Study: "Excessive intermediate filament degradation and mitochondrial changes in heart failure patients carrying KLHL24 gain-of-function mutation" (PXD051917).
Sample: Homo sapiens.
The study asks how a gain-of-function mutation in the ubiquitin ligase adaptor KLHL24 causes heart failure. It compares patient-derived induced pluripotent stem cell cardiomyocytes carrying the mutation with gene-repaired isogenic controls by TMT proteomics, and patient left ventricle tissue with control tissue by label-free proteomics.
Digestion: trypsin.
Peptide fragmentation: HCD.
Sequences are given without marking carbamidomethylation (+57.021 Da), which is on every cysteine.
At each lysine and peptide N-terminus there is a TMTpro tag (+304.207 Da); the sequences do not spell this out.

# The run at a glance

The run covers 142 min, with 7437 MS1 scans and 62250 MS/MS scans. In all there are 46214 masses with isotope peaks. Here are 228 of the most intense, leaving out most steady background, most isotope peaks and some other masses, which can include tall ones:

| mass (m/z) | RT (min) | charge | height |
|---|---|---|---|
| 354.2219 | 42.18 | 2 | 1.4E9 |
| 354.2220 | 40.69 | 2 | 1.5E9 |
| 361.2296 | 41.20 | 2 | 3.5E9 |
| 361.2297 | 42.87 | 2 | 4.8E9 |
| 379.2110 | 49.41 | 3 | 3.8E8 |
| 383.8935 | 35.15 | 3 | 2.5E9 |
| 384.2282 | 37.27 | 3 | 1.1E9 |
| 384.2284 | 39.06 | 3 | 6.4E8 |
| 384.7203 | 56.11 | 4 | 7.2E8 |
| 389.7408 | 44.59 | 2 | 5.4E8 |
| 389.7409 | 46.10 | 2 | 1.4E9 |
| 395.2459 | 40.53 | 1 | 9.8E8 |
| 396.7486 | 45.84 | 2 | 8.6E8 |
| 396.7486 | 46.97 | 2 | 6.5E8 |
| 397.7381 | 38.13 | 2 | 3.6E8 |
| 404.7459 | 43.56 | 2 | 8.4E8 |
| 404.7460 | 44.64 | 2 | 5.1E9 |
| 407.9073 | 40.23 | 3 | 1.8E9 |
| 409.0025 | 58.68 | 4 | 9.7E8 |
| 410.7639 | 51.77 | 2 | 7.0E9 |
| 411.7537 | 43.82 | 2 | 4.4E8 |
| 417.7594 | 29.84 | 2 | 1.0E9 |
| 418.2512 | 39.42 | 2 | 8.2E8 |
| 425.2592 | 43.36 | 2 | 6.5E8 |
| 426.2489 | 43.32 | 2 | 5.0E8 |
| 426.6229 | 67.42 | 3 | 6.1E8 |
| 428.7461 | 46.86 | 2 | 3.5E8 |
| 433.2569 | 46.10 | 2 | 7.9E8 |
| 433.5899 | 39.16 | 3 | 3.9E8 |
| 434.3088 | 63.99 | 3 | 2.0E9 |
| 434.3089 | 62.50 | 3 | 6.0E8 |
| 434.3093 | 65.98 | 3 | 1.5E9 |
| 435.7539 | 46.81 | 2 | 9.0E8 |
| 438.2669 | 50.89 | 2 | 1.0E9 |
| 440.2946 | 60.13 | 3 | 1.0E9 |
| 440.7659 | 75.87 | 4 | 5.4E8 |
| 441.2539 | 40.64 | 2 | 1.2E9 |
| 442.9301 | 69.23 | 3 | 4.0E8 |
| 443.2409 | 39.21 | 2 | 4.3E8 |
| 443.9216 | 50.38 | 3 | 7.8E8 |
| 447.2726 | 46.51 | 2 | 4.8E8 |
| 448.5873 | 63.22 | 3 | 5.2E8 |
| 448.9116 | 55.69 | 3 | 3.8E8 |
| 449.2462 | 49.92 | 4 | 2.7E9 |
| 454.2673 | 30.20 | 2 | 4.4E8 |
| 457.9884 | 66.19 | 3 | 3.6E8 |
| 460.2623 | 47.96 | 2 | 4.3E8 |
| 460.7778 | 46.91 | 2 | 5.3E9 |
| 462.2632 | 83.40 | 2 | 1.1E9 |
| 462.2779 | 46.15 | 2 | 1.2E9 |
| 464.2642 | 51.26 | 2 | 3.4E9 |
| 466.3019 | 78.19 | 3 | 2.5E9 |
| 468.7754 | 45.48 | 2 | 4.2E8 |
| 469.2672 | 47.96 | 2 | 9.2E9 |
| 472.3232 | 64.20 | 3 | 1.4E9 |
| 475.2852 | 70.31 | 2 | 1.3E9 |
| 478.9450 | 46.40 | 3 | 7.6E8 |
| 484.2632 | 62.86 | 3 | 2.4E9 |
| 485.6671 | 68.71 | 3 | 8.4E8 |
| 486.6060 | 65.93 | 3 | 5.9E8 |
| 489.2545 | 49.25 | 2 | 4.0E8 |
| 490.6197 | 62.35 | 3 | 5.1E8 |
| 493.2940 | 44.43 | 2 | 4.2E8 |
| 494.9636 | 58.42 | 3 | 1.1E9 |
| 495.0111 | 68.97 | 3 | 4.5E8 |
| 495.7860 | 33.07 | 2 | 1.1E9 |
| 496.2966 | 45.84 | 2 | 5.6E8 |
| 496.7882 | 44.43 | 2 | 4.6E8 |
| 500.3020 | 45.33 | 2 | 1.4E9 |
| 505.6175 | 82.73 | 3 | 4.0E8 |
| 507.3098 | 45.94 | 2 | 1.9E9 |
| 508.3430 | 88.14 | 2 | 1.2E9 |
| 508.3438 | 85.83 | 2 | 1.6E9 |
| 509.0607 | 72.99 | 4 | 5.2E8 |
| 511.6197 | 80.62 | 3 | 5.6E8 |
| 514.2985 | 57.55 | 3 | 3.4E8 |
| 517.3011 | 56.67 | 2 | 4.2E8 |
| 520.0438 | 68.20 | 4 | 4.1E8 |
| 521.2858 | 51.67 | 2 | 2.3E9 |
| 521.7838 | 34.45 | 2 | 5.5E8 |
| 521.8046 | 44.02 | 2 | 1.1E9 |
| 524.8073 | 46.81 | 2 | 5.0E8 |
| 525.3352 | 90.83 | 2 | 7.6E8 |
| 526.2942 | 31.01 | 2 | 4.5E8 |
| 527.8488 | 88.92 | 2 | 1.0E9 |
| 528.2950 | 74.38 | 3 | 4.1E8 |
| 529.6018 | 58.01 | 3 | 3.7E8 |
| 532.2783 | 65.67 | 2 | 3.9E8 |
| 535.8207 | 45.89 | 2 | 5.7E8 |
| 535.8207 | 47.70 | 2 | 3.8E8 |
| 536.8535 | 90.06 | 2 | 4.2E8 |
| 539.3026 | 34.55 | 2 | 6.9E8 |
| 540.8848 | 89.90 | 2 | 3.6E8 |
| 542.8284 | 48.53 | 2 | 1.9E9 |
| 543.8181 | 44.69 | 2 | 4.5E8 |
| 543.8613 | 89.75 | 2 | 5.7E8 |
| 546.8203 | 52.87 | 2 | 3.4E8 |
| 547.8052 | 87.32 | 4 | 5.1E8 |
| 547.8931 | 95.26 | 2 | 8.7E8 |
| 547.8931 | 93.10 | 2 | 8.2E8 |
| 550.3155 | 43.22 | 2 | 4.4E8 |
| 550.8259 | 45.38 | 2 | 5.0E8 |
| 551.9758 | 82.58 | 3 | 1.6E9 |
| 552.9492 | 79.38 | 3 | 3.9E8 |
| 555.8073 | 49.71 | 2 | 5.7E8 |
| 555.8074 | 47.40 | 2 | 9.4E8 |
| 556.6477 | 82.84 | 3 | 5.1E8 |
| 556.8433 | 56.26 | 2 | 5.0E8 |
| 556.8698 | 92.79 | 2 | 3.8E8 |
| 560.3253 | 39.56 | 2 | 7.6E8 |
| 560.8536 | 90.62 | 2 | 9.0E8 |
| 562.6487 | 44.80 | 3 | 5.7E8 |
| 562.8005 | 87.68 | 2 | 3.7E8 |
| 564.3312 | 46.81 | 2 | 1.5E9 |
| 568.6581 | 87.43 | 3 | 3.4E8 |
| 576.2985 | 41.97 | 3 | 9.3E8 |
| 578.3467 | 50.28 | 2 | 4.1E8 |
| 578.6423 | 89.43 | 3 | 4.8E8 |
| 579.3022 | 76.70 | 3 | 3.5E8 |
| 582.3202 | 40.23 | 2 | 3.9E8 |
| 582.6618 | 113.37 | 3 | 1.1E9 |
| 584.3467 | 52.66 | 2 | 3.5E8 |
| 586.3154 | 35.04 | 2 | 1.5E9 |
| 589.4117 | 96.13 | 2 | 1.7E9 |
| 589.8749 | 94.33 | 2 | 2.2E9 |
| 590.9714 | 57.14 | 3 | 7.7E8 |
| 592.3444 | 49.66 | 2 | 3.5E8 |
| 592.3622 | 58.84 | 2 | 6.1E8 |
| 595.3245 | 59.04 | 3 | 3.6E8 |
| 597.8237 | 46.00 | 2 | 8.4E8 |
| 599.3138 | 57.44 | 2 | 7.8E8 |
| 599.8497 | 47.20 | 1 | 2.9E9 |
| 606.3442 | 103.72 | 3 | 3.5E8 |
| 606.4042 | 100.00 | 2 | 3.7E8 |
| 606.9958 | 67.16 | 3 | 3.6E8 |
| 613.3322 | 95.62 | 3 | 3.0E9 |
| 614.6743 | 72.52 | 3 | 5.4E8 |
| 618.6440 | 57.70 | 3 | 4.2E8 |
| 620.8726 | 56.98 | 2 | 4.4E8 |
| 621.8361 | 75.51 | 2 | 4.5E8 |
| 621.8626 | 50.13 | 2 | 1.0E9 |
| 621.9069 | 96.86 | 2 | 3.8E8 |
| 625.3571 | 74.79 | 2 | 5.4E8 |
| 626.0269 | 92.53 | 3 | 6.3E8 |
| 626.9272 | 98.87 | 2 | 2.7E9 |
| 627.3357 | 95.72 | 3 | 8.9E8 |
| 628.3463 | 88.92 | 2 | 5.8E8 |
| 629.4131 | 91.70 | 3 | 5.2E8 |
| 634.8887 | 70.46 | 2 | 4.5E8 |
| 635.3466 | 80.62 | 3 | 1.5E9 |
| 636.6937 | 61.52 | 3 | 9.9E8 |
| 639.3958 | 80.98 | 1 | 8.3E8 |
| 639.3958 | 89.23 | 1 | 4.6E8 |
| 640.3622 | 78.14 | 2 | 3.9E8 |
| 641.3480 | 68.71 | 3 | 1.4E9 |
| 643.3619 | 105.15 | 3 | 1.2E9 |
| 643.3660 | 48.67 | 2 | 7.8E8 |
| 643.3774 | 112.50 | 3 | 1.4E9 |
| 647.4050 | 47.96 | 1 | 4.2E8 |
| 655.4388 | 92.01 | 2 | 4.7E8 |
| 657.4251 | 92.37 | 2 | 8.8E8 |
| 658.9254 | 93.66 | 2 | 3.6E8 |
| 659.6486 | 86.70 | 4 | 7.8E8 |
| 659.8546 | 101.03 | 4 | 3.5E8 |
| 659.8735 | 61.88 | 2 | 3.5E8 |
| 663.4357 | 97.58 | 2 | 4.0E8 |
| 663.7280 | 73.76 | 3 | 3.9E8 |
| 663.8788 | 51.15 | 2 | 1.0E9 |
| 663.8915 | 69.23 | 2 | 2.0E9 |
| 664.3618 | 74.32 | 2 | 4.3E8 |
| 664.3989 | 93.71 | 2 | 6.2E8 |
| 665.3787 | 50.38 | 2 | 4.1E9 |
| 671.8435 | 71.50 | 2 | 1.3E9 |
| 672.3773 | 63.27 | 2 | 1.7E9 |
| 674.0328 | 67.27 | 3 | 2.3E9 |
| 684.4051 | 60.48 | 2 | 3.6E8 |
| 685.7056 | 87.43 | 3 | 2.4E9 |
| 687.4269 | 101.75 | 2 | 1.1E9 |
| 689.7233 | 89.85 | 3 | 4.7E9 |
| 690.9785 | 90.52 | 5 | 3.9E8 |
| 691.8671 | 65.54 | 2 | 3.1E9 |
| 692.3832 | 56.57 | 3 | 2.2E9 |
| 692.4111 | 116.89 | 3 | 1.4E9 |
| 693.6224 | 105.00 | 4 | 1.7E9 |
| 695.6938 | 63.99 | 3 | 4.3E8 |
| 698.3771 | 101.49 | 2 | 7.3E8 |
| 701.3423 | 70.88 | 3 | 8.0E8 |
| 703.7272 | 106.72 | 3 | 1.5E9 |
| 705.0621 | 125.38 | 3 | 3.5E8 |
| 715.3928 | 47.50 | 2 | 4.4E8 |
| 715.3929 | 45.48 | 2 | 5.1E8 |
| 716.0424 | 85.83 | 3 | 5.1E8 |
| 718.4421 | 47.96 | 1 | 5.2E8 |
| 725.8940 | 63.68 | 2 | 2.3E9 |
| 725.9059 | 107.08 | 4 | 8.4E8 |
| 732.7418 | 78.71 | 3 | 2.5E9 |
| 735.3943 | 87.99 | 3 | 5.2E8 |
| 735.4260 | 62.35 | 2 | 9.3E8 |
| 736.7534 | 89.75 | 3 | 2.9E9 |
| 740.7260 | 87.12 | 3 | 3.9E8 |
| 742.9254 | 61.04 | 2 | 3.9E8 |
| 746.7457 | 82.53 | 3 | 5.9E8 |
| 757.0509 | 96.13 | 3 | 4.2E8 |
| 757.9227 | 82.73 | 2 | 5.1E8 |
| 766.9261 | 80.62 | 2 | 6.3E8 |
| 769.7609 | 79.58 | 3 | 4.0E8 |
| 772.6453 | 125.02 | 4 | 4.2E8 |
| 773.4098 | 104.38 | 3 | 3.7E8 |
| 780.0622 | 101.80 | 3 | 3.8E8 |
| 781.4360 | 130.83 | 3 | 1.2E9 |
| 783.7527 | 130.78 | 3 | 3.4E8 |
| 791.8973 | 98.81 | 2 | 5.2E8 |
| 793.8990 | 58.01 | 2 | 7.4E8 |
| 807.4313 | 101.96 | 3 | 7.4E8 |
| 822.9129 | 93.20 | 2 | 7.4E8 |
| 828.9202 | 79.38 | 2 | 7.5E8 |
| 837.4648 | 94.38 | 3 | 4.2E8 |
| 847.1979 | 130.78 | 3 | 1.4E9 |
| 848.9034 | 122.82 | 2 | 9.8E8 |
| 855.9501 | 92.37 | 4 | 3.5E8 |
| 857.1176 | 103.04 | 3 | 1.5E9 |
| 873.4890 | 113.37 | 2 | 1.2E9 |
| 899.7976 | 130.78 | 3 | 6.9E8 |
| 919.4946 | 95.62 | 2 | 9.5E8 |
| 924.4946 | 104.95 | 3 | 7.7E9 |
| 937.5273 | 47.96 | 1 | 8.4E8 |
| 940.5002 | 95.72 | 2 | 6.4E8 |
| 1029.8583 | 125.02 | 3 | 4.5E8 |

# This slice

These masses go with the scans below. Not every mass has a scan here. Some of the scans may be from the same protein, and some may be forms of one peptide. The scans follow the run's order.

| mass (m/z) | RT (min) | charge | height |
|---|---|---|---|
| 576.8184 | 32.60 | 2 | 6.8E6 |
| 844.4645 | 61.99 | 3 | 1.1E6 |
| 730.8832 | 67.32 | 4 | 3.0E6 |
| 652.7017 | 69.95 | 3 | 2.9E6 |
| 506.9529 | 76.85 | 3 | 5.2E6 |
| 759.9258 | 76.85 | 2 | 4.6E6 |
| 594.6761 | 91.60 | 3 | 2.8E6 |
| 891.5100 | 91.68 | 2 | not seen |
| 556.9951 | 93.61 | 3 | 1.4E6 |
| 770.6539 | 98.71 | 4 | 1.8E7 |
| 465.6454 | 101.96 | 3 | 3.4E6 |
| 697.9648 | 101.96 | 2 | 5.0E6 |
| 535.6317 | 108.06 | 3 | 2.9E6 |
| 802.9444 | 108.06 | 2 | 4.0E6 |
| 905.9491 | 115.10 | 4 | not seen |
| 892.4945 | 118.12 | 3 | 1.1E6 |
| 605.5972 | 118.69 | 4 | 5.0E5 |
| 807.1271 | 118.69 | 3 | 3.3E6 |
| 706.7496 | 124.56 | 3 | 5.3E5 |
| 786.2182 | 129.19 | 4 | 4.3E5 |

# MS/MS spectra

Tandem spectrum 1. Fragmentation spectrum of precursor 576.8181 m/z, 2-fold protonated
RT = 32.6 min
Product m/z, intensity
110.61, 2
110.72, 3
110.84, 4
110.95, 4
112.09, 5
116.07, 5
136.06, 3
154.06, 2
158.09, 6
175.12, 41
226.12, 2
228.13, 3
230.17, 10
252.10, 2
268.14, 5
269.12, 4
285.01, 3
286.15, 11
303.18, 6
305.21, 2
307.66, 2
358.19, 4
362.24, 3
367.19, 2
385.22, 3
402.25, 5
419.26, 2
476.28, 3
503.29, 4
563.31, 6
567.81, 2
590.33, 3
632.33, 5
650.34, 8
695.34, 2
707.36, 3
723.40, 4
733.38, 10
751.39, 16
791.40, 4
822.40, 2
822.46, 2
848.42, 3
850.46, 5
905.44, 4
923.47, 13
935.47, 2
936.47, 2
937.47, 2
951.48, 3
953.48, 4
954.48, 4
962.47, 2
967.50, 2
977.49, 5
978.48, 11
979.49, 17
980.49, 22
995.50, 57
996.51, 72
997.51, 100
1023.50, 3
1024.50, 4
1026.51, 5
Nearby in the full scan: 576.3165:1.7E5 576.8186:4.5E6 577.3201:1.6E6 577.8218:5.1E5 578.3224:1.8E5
Rank 1: GGGSSTVQR
How sure: 0.99
From: LIM domain-containing protein 2 (LIMD2, Q9BT23)
Peak labels:
112.09	imm R-NH3
158.09	y1-NH3
175.12	y1
286.15	y2-NH3
303.18	y2
305.21	tag ion
362.24	b1
385.22	y3-NH3
402.25	y3
419.26	b2
476.28	b3
503.29	y4
563.31	b4
567.81	prec-H2O++
590.33	y5
632.33	b5-H2O
650.34	b5
723.40	a6
733.38	b6-H2O
751.39	b6
791.40	y8
822.46	a7
850.46	b7

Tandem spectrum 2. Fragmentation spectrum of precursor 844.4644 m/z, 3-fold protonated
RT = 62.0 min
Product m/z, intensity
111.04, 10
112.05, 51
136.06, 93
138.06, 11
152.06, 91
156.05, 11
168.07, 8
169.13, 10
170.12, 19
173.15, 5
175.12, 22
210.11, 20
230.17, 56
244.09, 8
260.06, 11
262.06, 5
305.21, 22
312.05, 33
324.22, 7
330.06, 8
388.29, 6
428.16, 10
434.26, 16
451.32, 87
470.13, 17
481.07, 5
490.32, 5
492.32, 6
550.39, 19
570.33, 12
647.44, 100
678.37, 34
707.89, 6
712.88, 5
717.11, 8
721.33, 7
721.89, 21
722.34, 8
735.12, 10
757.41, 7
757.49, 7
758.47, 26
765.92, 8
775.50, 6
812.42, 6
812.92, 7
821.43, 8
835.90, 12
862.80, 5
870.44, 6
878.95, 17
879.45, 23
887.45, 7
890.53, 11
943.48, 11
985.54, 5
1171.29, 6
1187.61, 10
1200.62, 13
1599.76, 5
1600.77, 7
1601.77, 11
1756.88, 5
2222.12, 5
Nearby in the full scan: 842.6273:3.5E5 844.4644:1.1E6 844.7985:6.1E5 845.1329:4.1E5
Rank 1: EKGSETDSAQDQPVK
How sure: 0.99
From: Glycylpeptide N-tetradecanoyltransferase 1 (NMT1, P30419)
Peak labels:
305.21	tag ion
324.22	y3++
434.26	b1
451.32	y1
550.39	y2
570.33	b5++
647.44	y3
678.37	b7++
712.88	b8-H2O++
721.89	b8++
757.41	b9++
757.49	y4-H2O
758.47	y4-NH3
775.50	y4
812.42	b10-H2O++
812.92	b10-NH3++
821.43	b10++
878.95	b11++
879.45	b11++ isotope
890.53	y5
1756.88	b11

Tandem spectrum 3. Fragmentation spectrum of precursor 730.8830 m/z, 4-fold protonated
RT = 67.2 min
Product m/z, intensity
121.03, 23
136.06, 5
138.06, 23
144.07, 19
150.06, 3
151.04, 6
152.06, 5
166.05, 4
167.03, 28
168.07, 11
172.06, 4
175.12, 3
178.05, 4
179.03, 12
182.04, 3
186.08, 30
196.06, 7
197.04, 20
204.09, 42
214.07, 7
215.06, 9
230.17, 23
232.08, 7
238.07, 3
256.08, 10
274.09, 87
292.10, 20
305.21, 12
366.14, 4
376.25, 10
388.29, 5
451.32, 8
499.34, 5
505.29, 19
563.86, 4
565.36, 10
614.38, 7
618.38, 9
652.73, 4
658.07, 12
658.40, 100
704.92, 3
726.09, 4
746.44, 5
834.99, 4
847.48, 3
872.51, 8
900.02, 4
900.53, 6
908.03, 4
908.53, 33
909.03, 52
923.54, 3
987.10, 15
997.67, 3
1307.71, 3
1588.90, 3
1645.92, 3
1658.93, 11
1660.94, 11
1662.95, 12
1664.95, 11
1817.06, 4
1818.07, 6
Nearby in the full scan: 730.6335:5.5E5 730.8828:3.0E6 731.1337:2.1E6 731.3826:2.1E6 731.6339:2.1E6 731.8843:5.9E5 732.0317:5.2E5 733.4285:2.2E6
Rank 1: AEIQT(O-HexNAc1Hex1NeuAc2)EKNK
How sure: 0.90
From: Mannosyl-oligosaccharide 1,2-alpha-mannosidase IB (MAN1A2, O60476)
Peak labels:
138.06	HexNAc fragment oxonium
144.07	HexNAc fragment oxonium
168.07	HexNAc-2H2O oxonium
186.08	HexNAc-H2O oxonium
204.09	HexNAc oxonium
274.09	NeuAc-H2O oxonium
292.10	NeuAc oxonium
305.21	tag ion
366.14	HexHexNAc oxonium
376.25	b1
451.32	y1
499.34	y3++
505.29	b2
563.86	y4++
565.36	y2
614.38	y5++
618.38	b3
658.40	Y0+++
704.92	b7++
726.09	Y1+++
746.44	b4
847.48	b5
987.10	Y0++
997.67	y3

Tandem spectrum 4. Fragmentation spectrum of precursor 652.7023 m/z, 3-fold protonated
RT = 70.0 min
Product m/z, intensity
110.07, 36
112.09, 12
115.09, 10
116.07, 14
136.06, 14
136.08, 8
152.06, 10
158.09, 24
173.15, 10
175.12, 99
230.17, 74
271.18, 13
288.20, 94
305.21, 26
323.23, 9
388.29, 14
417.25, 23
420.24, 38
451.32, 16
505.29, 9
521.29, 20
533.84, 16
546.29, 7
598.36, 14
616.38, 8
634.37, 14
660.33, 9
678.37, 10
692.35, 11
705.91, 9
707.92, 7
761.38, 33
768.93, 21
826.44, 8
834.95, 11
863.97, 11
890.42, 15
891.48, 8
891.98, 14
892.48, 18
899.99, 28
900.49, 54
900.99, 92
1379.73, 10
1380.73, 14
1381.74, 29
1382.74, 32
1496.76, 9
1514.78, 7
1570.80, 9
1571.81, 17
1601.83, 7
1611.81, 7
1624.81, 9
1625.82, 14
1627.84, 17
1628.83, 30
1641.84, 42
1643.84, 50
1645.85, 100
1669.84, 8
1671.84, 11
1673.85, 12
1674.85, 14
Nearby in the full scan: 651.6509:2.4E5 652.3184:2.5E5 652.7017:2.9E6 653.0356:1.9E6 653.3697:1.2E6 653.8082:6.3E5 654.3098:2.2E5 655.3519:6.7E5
Rank 1: DTLKETNEELR
How sure: 0.99
From: Protein Hook homolog 1 (HOOK1, Q9UJC3)
Peak labels:
112.09	imm R-NH3
158.09	y1-NH3
175.12	y1
271.18	y2-NH3
288.20	y2
305.21	tag ion
417.25	y3
420.24	b1
521.29	b2
533.84	b4++
546.29	y4
598.36	b5++
634.37	b3
660.33	y5
705.91	b7++
761.38	y6
768.93	y10++
826.44	b9-NH3++
834.95	b9++
890.42	y7

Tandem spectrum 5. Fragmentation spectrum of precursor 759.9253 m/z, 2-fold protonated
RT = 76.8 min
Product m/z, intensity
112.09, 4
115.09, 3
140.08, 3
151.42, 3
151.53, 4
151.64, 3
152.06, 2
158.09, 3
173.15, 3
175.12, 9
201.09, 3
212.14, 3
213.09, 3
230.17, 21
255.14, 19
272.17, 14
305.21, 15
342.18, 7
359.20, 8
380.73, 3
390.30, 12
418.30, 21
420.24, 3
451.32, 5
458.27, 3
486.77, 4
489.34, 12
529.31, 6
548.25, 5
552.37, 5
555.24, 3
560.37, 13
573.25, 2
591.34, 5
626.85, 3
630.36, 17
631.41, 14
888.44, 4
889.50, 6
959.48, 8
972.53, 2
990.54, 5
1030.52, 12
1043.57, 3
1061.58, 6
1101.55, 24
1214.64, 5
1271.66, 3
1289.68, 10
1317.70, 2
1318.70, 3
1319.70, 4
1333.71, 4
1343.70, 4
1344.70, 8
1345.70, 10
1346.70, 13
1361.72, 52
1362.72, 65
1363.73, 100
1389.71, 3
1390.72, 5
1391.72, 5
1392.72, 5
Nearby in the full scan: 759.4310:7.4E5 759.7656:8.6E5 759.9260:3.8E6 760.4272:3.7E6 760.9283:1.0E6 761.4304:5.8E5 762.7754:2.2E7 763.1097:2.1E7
Rank 1: LAAAEETAVSPR
How sure: 0.99
From: Protein PAXX (PAXX, Q9BUH6)
Peak labels:
112.09	imm R-NH3
158.09	y1-NH3
175.12	y1
255.14	y2-NH3
272.17	y2
305.21	tag ion
342.18	y3-NH3
359.20	y3
390.30	a1
418.30	b1
458.27	y4
489.34	b2
529.31	y5
560.37	b3
630.36	y6
631.41	b4
888.44	y8
889.50	b6
959.48	y9
972.53	b7-H2O
990.54	b7
1030.52	y10
1043.57	b8-H2O
1061.58	b8
1101.55	y11

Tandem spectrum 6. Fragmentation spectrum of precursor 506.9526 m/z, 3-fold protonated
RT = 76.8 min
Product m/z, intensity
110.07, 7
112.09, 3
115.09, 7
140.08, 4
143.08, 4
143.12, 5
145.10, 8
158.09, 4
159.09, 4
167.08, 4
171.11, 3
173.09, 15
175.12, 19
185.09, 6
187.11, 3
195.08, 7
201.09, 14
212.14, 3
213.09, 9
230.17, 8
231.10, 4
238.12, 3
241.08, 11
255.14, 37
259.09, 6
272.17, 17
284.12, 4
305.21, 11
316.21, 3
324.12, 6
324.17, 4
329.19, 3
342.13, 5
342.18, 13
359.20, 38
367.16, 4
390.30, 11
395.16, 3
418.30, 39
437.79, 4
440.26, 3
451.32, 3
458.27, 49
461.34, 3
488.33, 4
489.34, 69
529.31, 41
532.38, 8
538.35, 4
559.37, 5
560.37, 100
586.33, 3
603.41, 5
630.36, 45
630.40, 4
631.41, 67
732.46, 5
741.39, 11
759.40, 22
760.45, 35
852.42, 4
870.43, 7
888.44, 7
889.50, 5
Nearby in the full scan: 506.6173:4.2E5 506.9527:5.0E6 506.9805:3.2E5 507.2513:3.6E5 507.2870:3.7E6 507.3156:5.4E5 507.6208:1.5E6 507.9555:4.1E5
The same neutral mass as scan 5, in a different charge state and at about the same time. The peaks in common include that scan's b6, y1, y2, y3, y4, y5, y6 and y8.
Rank 1: LAAAEETAVSPR
How sure: 0.99
From: Protein PAXX (PAXX, Q9BUH6)
Peak labels:
112.09	imm R-NH3
115.09	int AA-CO
143.08	int AA
143.12	int AV-CO
145.10	int TA-CO
158.09	y1-NH3
167.08	int SP-H2O
171.11	int AV
173.09	int TA
175.12	y1
185.09	int SP
187.11	int VS
201.09	int AE
213.09	int ET-H2O
231.10	int ET
241.08	int EE-H2O
255.14	y2-NH3
259.09	int EE
272.17	y2
305.21	tag ion
342.18	y3-NH3
359.20	y3
390.30	a1
418.30	b1
440.26	y4-H2O
458.27	y4
461.34	a2
489.34	b2
529.31	y5
532.38	a3
560.37	b3
603.41	a4
630.36	y6
631.41	b4
732.46	a5
741.39	y7-H2O
759.40	y7
760.45	b5
870.43	y8-H2O
888.44	y8
889.50	b6

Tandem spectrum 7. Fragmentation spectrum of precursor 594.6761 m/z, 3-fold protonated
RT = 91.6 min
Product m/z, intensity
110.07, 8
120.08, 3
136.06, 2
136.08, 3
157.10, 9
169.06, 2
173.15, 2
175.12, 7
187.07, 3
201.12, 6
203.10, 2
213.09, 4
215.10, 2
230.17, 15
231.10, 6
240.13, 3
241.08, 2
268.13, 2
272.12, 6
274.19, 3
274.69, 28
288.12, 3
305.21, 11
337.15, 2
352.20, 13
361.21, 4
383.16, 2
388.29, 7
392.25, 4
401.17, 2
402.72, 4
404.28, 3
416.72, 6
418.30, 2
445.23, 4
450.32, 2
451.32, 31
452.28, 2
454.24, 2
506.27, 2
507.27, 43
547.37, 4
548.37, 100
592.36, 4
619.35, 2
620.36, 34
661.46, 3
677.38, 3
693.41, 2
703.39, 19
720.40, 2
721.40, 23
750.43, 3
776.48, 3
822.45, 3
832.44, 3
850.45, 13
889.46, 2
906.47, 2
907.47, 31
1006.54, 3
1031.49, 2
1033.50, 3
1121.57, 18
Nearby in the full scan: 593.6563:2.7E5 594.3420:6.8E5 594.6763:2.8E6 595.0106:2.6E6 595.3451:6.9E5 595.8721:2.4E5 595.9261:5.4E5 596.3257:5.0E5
Rank 1: SDITEGVDIPK
How sure: 0.99
From: Integrator complex subunit 12 (INTS12, Q96CB8)
Peak labels:
157.10	int GV
169.06	int EG-H2O
187.07	int EG
203.10	int TE-CO
213.09	int TE-H2O
215.10	int VD
231.10	int TE
272.12	int GVD
274.69	y2++
288.12	int TEG
305.21	tag ion
392.25	b1
401.17	int EGVD
451.32	y1
507.27	b2
548.37	y2
592.36	a3
620.36	b3
661.46	y3
693.41	a4
703.39	b4-H2O
721.40	b4
776.48	y4
822.45	a5
832.44	b5-H2O
850.45	b5
889.46	b6-H2O
907.47	b6
1006.54	b7
1121.57	b8

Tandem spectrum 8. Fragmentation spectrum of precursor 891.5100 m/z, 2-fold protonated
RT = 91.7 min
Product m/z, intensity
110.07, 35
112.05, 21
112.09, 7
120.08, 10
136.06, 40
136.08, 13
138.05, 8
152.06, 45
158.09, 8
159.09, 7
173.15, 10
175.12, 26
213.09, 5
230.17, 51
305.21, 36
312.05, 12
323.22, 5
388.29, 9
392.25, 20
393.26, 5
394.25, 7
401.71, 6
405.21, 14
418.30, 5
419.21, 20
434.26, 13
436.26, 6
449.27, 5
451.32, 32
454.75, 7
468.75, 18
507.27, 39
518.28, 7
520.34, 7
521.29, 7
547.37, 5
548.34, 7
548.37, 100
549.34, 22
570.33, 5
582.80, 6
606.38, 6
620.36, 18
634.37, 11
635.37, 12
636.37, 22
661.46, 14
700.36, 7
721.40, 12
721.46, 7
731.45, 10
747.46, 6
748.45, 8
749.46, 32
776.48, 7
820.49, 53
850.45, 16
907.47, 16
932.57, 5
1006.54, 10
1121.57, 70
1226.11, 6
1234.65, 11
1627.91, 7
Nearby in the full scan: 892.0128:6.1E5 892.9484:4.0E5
The same neutral mass as scan 7, in a different charge state and at about the same time. Shared peaks include that scan's b5, b6, b7, b8, y1, y2, y3 and y4.
Rank 1: SDITEGVDIPK
How sure: 0.99
From: Integrator complex subunit 12 (INTS12, Q96CB8)
Peak labels:
305.21	tag ion
392.25	b1
451.32	y1
507.27	b2
548.37	y2
620.36	b3
661.46	y3
721.40	b4
776.48	y4
850.45	b5
907.47	b6
932.57	y6
1006.54	b7
1121.57	b8
1234.65	b9

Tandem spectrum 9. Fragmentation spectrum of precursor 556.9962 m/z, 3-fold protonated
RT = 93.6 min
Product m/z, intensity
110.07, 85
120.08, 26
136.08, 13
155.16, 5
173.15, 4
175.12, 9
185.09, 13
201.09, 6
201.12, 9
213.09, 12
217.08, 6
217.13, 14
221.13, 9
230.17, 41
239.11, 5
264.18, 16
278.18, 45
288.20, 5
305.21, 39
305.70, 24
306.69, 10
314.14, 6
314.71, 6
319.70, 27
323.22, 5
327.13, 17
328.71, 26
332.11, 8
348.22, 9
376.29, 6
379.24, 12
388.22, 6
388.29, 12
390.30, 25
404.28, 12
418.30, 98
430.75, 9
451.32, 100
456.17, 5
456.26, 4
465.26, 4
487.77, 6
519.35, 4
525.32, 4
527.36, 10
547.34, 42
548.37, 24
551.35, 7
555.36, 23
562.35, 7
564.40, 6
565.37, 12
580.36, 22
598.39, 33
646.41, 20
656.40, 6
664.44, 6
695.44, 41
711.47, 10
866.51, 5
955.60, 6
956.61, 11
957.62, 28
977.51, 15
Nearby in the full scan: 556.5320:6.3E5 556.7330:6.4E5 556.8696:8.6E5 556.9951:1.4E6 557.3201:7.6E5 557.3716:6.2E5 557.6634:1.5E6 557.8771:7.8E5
Rank 1: LHTFGNPFK
How sure: 0.99
From: Integrator complex subunit 6-like (INTS6L, Q5JSJ4) (or a close relative)
Peak labels:
110.07	imm H
120.08	imm F
239.11	int HT
278.18	b2++
305.21	tag ion
319.70	b3-H2O++
328.71	b3++
348.22	y3++
390.30	a1
418.30	b1
430.75	b5++
451.32	y1
487.77	b6++
527.36	a2
555.36	b2
598.39	y2
656.40	b3
695.44	y3
866.51	y5

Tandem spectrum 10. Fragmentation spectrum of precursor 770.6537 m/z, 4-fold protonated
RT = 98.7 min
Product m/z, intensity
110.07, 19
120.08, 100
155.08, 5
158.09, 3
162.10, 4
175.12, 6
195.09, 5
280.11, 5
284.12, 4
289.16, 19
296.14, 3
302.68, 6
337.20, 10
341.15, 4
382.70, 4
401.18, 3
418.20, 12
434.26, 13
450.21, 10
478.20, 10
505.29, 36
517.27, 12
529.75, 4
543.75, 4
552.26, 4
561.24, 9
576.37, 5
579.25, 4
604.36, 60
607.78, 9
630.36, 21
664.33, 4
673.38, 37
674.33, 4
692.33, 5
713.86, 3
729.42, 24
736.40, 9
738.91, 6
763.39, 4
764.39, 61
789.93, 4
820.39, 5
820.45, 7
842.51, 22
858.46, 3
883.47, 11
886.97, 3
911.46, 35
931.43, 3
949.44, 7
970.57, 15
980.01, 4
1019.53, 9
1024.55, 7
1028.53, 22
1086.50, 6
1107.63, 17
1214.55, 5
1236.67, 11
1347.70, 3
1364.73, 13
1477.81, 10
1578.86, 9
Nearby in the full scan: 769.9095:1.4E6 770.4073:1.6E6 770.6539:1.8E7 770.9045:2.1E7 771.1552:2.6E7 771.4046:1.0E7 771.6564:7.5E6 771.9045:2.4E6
Rank 1: EAVCFIPGEGHTLQEHQIVLVEGGR
How sure: 0.99
From: Small ribosomal subunit protein uS12m (MRPS12, O15235)
Peak labels:
110.07	imm H
120.08	imm F
155.08	int PG
158.09	y1-NH3
175.12	y1
195.09	int GH
284.12	int PGE
289.16	y3
296.14	int GHT
341.15	int PGEG
401.18	y4-NH3
418.20	y4
434.26	b1
478.20	int PGEGH
505.29	b2
517.27	y5
576.37	a3
579.25	int PGEGHT
604.36	b3
630.36	y6
729.42	y7
736.40	a4
764.39	b4
789.93	y14++
842.51	y8
858.46	y15++
883.47	a5
886.97	y16++
911.46	b5
970.57	y9
980.01	y18++
1019.53	y19-H2O++
1024.55	b6
1028.53	y19++
1107.63	y10
1236.67	y11
1347.70	y12-NH3
1364.73	y12
1477.81	y13
1578.86	y14

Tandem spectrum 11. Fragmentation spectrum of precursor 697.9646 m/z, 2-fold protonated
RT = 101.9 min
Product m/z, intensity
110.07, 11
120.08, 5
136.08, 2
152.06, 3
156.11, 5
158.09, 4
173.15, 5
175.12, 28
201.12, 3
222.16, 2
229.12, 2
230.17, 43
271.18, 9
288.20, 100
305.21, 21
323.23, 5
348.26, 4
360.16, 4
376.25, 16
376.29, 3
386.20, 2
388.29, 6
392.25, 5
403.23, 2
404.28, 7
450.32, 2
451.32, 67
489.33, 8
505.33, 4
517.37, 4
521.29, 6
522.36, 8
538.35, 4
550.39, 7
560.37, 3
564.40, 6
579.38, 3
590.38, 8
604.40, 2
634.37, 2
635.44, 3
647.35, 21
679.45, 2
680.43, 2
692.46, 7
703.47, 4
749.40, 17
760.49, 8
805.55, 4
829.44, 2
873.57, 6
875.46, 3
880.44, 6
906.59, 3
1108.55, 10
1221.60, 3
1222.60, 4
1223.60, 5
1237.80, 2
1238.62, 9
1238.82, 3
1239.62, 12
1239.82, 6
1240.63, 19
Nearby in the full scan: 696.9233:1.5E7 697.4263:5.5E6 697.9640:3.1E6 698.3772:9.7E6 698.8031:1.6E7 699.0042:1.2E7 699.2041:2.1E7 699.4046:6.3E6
Rank 1: ALTLGLAK
How sure: 0.99
From: Protein PAXX (PAXX, Q9BUH6)
Peak labels:
305.21	tag ion
348.26	a1
376.25	b1
451.32	y1
489.33	b2
505.33	y2-NH3
522.36	y2
590.38	b3
635.44	y3
692.46	y4
703.47	b4
760.49	b5
805.55	y5
873.57	b6
906.59	y6
Looks chimeric with: SELDMLDIR (2+), giving y1 175.12, y2 288.20, y3 403.23, b2 521.29, b3 634.37, y5 647.35, b4 749.40, y7 875.46, b5 880.44, b7 1108.55

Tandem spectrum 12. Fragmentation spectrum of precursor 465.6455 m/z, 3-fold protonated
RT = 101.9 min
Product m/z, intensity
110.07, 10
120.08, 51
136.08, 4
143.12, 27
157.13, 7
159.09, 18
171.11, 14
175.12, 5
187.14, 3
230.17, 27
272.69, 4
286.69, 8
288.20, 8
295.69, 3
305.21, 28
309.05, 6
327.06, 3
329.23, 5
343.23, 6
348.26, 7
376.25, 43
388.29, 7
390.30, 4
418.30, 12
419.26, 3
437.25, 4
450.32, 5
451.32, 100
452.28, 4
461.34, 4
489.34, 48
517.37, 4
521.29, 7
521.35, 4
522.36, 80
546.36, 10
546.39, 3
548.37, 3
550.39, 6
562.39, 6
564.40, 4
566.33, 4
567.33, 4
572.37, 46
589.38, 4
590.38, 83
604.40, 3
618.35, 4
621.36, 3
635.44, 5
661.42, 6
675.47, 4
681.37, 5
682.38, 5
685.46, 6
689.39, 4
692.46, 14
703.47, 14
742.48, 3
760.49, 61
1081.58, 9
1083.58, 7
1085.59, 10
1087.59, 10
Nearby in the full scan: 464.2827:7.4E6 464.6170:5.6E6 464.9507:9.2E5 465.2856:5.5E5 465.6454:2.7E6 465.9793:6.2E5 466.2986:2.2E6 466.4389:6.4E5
The same neutral mass as scan 11, at another charge and at about the same time. Shared peaks include scan 11's b2, b3, b4, b5, y1, y2, y3 and y4.
Rank 1: ALTLGLAK
How sure: 0.99
From: Protein PAXX (PAXX, Q9BUH6)
Peak labels:
143.12	int LG-CO
171.11	int LG
305.21	tag ion
348.26	a1
376.25	b1
451.32	y1
461.34	a2
489.34	b2
522.36	y2
562.39	a3
572.37	b3-H2O
590.38	b3
635.44	y3
675.47	a4
685.46	b4-H2O
692.46	y4
703.47	b4
742.48	b5-H2O
760.49	b5

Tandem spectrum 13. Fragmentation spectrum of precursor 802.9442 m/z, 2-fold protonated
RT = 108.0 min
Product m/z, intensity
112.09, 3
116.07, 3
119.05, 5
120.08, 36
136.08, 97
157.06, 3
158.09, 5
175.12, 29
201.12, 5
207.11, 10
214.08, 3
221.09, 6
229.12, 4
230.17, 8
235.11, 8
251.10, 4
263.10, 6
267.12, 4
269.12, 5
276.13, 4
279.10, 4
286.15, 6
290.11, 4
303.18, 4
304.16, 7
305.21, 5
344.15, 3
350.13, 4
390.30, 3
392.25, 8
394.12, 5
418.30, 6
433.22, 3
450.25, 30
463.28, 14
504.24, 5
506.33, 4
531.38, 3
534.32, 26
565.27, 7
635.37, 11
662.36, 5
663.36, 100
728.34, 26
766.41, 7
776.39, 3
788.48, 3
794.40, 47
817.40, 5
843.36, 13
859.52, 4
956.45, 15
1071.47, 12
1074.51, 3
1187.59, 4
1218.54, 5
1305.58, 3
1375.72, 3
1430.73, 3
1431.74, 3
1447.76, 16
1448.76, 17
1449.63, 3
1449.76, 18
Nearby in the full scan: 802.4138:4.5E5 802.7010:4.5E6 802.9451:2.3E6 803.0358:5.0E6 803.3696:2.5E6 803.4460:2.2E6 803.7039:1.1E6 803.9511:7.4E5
Rank 1: LLQEALEAEER
How sure: 0.90
From: PDZ and LIM domain protein 2 (PDLIM2, Q96JY6)
Peak labels:
112.09	imm R-NH3
158.09	y1-NH3
175.12	y1
286.15	y2-H2O
304.16	y2
305.21	tag ion
390.30	a1
418.30	b1
504.24	y4
531.38	b2
788.48	b4
817.40	y7
859.52	b5
1074.51	y9
1187.59	y10
Looks chimeric with: SAAEMYGSSFDLDYDFQR (3+), giving y2 303.18, y3 450.25, b2 463.28, b3 534.32, y4 565.27, b4 663.36, y5 728.34, b5 794.40, y6 843.36, y7 956.45, y8 1071.47, y9 1218.54, y10 1305.58, y12 1449.63

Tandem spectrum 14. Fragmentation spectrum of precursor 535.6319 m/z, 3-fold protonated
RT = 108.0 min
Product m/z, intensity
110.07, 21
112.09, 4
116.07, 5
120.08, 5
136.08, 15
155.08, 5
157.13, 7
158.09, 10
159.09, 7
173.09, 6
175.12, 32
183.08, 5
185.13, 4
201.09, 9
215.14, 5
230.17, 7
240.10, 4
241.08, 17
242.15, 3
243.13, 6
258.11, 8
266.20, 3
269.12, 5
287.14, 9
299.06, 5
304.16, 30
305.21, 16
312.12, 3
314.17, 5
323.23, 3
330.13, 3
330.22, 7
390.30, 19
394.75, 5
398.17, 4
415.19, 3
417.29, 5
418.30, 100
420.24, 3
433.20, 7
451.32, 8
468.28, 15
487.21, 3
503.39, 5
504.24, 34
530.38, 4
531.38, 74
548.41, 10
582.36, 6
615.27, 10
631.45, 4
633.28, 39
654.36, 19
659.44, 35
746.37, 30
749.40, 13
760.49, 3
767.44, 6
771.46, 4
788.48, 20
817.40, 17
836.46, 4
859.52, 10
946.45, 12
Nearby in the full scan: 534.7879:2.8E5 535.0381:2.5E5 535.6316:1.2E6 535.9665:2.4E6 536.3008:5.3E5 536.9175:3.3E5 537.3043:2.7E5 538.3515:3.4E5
The same neutral mass as scan 13, at another charge and at about the same time. Recurring here: that scan's b1, b2, b4, b5, y1, y2, y4 and y7.
Rank 1: LLQEALEAEER
How sure: 0.99
From: PDZ and LIM domain protein 2 (PDLIM2, Q96JY6)
Peak labels:
112.09	imm R-NH3
157.13	int AL-CO
158.09	y1-NH3
173.09	int EA-CO
175.12	y1
183.08	int EA-H2O
185.13	int AL
201.09	int EA
215.14	int LE-CO
240.10	int QE-H2O
242.15	int LQ
243.13	int LE
258.11	int QE
287.14	y2-NH3
304.16	y2
305.21	tag ion
312.12	int EAE-H2O
314.17	int EAL
330.13	int EAE
390.30	a1
415.19	y3-H2O
418.30	b1
433.20	y3
487.21	y4-NH3
503.39	a2
504.24	y4
531.38	b2
615.27	y5-H2O
631.45	a3
633.28	y5
659.44	b3
746.37	y6
760.49	a4
771.46	b4-NH3
788.48	b4
817.40	y7
859.52	b5
946.45	y8

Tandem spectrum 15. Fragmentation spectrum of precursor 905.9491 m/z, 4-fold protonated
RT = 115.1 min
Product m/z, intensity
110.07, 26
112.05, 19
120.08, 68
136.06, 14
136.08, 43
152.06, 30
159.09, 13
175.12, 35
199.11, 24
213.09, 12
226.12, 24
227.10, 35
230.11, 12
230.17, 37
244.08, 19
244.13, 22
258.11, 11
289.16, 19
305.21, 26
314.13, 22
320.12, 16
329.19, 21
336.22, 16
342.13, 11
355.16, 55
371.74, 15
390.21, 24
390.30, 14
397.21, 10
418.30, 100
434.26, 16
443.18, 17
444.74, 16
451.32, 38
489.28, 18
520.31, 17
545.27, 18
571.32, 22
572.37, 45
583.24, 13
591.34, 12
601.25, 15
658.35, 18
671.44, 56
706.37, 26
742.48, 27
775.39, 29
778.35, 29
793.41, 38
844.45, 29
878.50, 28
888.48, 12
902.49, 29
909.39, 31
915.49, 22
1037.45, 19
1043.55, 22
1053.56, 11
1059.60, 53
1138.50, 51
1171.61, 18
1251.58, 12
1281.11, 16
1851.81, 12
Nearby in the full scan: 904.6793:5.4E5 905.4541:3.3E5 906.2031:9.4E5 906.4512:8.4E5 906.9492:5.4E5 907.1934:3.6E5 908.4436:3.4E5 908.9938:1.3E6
Rank 1: LPGVASTEPEQLGSVPTDESAITQMCEVTGGR
How sure: 0.90
From: Integrator complex subunit 6-like (INTS6L, Q5JSJ4)
Peak labels:
175.12	y1
226.12	int GSV-H2O
244.13	int GSV
289.16	y3
305.21	tag ion
314.13	int PTD
355.16	int PEQ
390.21	y4
390.30	a1
418.30	b1
443.18	int PTDE
489.28	y5
572.37	b3
601.25	int PTDESA
671.44	b4
742.48	b5
778.35	y7
909.39	y8
1037.45	y9
1059.60	b8
1138.50	y10
1251.58	y11
1851.81	y17

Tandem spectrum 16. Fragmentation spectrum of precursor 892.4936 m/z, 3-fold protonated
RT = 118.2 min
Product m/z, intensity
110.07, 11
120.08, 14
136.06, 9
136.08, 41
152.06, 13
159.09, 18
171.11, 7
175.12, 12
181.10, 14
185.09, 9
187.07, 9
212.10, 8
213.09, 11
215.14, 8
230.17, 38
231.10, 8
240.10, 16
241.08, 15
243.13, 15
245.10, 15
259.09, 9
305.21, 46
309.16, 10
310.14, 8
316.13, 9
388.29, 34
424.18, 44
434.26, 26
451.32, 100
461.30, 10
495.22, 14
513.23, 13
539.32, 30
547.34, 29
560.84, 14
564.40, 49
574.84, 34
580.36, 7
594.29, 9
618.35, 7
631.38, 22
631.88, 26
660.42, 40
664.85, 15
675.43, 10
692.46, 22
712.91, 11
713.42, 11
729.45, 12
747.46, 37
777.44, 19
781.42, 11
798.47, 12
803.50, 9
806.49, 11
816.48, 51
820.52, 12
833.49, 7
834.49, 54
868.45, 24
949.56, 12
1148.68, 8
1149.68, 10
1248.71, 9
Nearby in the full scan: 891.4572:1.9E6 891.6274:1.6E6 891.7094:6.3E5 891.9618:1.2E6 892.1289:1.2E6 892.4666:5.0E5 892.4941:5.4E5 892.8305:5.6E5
Rank 1: EILSSPPNDAVGELEQQLK
How sure: 0.99
From: Protein Hook homolog 1 (HOOK1, Q9UJC3)
Peak labels:
305.21	tag ion
309.16	int PPN
424.18	int PPND
434.26	b1
451.32	y1
495.22	int PPNDA
547.34	b2
564.40	y2
594.29	int PPNDAV
660.42	b3
675.43	y3-NH3
692.46	y3
729.45	b4-H2O
747.46	b4
803.50	y4-NH3
806.49	a5
816.48	b5-H2O
820.52	y4
834.49	b5
949.56	y5
1248.71	y8

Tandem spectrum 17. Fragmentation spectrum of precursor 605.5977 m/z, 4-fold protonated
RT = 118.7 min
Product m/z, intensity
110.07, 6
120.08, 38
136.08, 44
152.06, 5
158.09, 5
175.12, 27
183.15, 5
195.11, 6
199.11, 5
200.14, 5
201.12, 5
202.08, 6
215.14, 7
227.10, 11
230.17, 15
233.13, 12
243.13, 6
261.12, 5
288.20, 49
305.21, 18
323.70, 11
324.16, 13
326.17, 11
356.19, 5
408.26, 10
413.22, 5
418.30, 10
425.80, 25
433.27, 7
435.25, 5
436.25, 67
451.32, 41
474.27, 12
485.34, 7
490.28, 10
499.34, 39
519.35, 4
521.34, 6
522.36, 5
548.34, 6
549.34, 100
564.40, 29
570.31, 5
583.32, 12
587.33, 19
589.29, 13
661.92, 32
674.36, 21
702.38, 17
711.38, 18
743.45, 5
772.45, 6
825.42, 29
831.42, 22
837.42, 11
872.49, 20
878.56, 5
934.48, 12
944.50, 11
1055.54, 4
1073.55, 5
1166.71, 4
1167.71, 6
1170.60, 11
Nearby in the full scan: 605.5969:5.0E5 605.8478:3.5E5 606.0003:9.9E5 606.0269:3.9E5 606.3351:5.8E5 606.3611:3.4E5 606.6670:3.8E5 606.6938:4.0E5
Rank 1: LKFPIDYPYSPPAFR
How sure: 0.99
From: Ubiquitin-conjugating enzyme E2 R1 (CDC34, P49427)
Peak labels:
120.08	imm F
136.08	imm Y
158.09	y1-NH3
175.12	y1
305.21	tag ion
326.17	int PID
413.22	int PPAF
418.30	b1
425.80	b2++
490.28	y4
499.34	b3++
570.31	y5-NH3
587.33	y5
661.92	b6++
674.36	y6
743.45	b7++
837.42	y7
934.48	y8
Looks chimeric with: MLPPEIELDADLR (3+), giving y2 288.20, y4 474.27, b2 549.34, y5 589.29, y6 702.38, y7 831.42, b5 872.49, y8 944.50, y9 1073.55, y10 1170.60

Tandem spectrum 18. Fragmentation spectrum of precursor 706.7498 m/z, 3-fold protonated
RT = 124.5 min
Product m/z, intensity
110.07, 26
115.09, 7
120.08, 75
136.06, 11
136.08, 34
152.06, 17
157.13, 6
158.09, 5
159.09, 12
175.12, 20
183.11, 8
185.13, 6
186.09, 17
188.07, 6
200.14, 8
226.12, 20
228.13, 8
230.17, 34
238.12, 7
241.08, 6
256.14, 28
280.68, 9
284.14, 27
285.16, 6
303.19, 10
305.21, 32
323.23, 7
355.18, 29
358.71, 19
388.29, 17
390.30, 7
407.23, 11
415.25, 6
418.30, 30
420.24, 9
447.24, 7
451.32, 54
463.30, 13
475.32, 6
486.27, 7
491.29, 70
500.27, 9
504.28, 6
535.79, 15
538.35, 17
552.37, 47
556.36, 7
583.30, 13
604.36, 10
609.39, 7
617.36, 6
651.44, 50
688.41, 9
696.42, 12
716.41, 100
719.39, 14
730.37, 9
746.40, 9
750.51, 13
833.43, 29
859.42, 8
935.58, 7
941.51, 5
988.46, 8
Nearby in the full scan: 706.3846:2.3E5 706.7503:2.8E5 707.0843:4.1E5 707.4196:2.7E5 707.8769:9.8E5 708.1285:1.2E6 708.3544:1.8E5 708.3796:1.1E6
Rank 1: WPQPWALGQVVTK
How sure: 0.99
From: Leucine-rich repeat and WD repeat-containing protein 1 (LRWD1, Q9UFC0)
Peak labels:
159.09	imm W
285.16	int GQV
305.21	tag ion
355.18	int PWA
451.32	y1
463.30	a1
491.29	b1
552.37	y2
651.44	y3
688.41	a3
716.41	b3
750.51	y4
935.58	y6

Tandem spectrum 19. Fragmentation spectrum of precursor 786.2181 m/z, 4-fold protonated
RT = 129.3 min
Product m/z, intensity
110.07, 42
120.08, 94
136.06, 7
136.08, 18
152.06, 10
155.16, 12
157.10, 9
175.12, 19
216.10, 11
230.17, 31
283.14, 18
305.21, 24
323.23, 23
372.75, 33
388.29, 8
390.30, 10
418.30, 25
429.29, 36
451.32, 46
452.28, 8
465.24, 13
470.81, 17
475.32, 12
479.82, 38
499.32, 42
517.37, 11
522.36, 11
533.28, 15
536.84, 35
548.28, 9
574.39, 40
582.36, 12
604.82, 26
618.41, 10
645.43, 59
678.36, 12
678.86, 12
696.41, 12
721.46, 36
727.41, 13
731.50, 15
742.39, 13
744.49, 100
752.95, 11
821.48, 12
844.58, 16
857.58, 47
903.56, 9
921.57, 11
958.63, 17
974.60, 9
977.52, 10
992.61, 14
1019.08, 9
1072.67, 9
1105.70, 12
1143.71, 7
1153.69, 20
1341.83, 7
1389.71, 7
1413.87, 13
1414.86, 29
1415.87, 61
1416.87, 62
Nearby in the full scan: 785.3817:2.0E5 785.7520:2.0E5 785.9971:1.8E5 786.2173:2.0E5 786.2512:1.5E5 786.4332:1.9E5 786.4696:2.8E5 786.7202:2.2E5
Rank 1: LVGFISAIPANIHIYDTEKK
How sure: 0.99
From: Glycylpeptide N-tetradecanoyltransferase 1 (NMT1, P30419)
Peak labels:
110.07	imm H
120.08	imm F
136.08	imm Y
283.14	int PAN
305.21	tag ion
390.30	a1
418.30	b1
451.32	y1
517.37	b2
533.28	int PANIH
574.39	b3
696.41	y6++
721.46	b4
752.95	y7++
821.48	y8++
903.56	b6-H2O
921.57	b6
974.60	b7-H2O
992.61	b7
1019.08	y12++
1105.70	b8

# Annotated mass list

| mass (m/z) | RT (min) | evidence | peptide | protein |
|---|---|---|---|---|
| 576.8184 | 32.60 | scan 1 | GGGSSTVQR | LIMD2 |
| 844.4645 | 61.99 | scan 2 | EKGSETDSAQDQPVK | NMT1 |
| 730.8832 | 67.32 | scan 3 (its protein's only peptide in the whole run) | AEIQT(O-HexNAc1Hex1NeuAc2)EKNK | MAN1A2 (rests on one peptide) |
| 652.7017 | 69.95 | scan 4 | DTLKETNEELR | HOOK1 |
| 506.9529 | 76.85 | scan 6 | LAAAEETAVSPR | PAXX |
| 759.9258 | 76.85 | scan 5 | LAAAEETAVSPR | PAXX |
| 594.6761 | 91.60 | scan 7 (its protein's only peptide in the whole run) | SDITEGVDIPK | INTS12 (rests on one peptide) |
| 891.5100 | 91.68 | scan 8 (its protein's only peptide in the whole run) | SDITEGVDIPK | INTS12 (rests on one peptide) |
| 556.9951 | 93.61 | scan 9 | LHTFGNPFK | INTS6L (or a close relative) |
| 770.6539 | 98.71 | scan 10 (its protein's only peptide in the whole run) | EAVCFIPGEGHTLQEHQIVLVEGGR | MRPS12 (rests on one peptide) |
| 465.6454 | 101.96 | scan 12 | ALTLGLAK | PAXX |
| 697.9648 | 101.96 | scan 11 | ALTLGLAK | PAXX |
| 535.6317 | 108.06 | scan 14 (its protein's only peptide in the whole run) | LLQEALEAEER | PDLIM2 (rests on one peptide) |
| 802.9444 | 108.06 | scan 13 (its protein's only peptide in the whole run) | LLQEALEAEER | PDLIM2 (rests on one peptide) |
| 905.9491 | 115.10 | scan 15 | LPGVASTEPEQLGSVPTDESAITQMCEVTGGR | INTS6L |
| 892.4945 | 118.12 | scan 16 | EILSSPPNDAVGELEQQLK | HOOK1 |
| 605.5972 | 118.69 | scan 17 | LKFPIDYPYSPPAFR | CDC34 |
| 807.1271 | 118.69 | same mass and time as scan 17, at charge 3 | LKFPIDYPYSPPAFR | CDC34 |
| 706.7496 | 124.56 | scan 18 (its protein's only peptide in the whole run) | WPQPWALGQVVTK | LRWD1 (rests on one peptide) |
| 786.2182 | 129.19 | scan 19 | LVGFISAIPANIHIYDTEKK | NMT1 |

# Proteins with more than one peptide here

- Scans 2 and 19: 2 peptides of Glycylpeptide N-tetradecanoyltransferase 1 (NMT1, P30419). These scans cover residues 66-80 and 222-241 of its 496 residues.
- Scans 4 and 16: 2 peptides of Protein Hook homolog 1 (HOOK1, Q9UJC3). These scans cover residues 163-181 and 421-431 of its 728 residues.
- Scans 5, 6, 11 and 12: 2 peptides of Protein PAXX (PAXX, Q9BUH6). These scans cover residues 123-130 and 139-150 of its 204 residues.
- Scans 9 and 15: 2 peptides of Integrator complex subunit 6-like (INTS6L, Q5JSJ4). These scans cover residues 175-206 and 579-587 of its 861 residues. 1 of the peptides could also come from a close relative.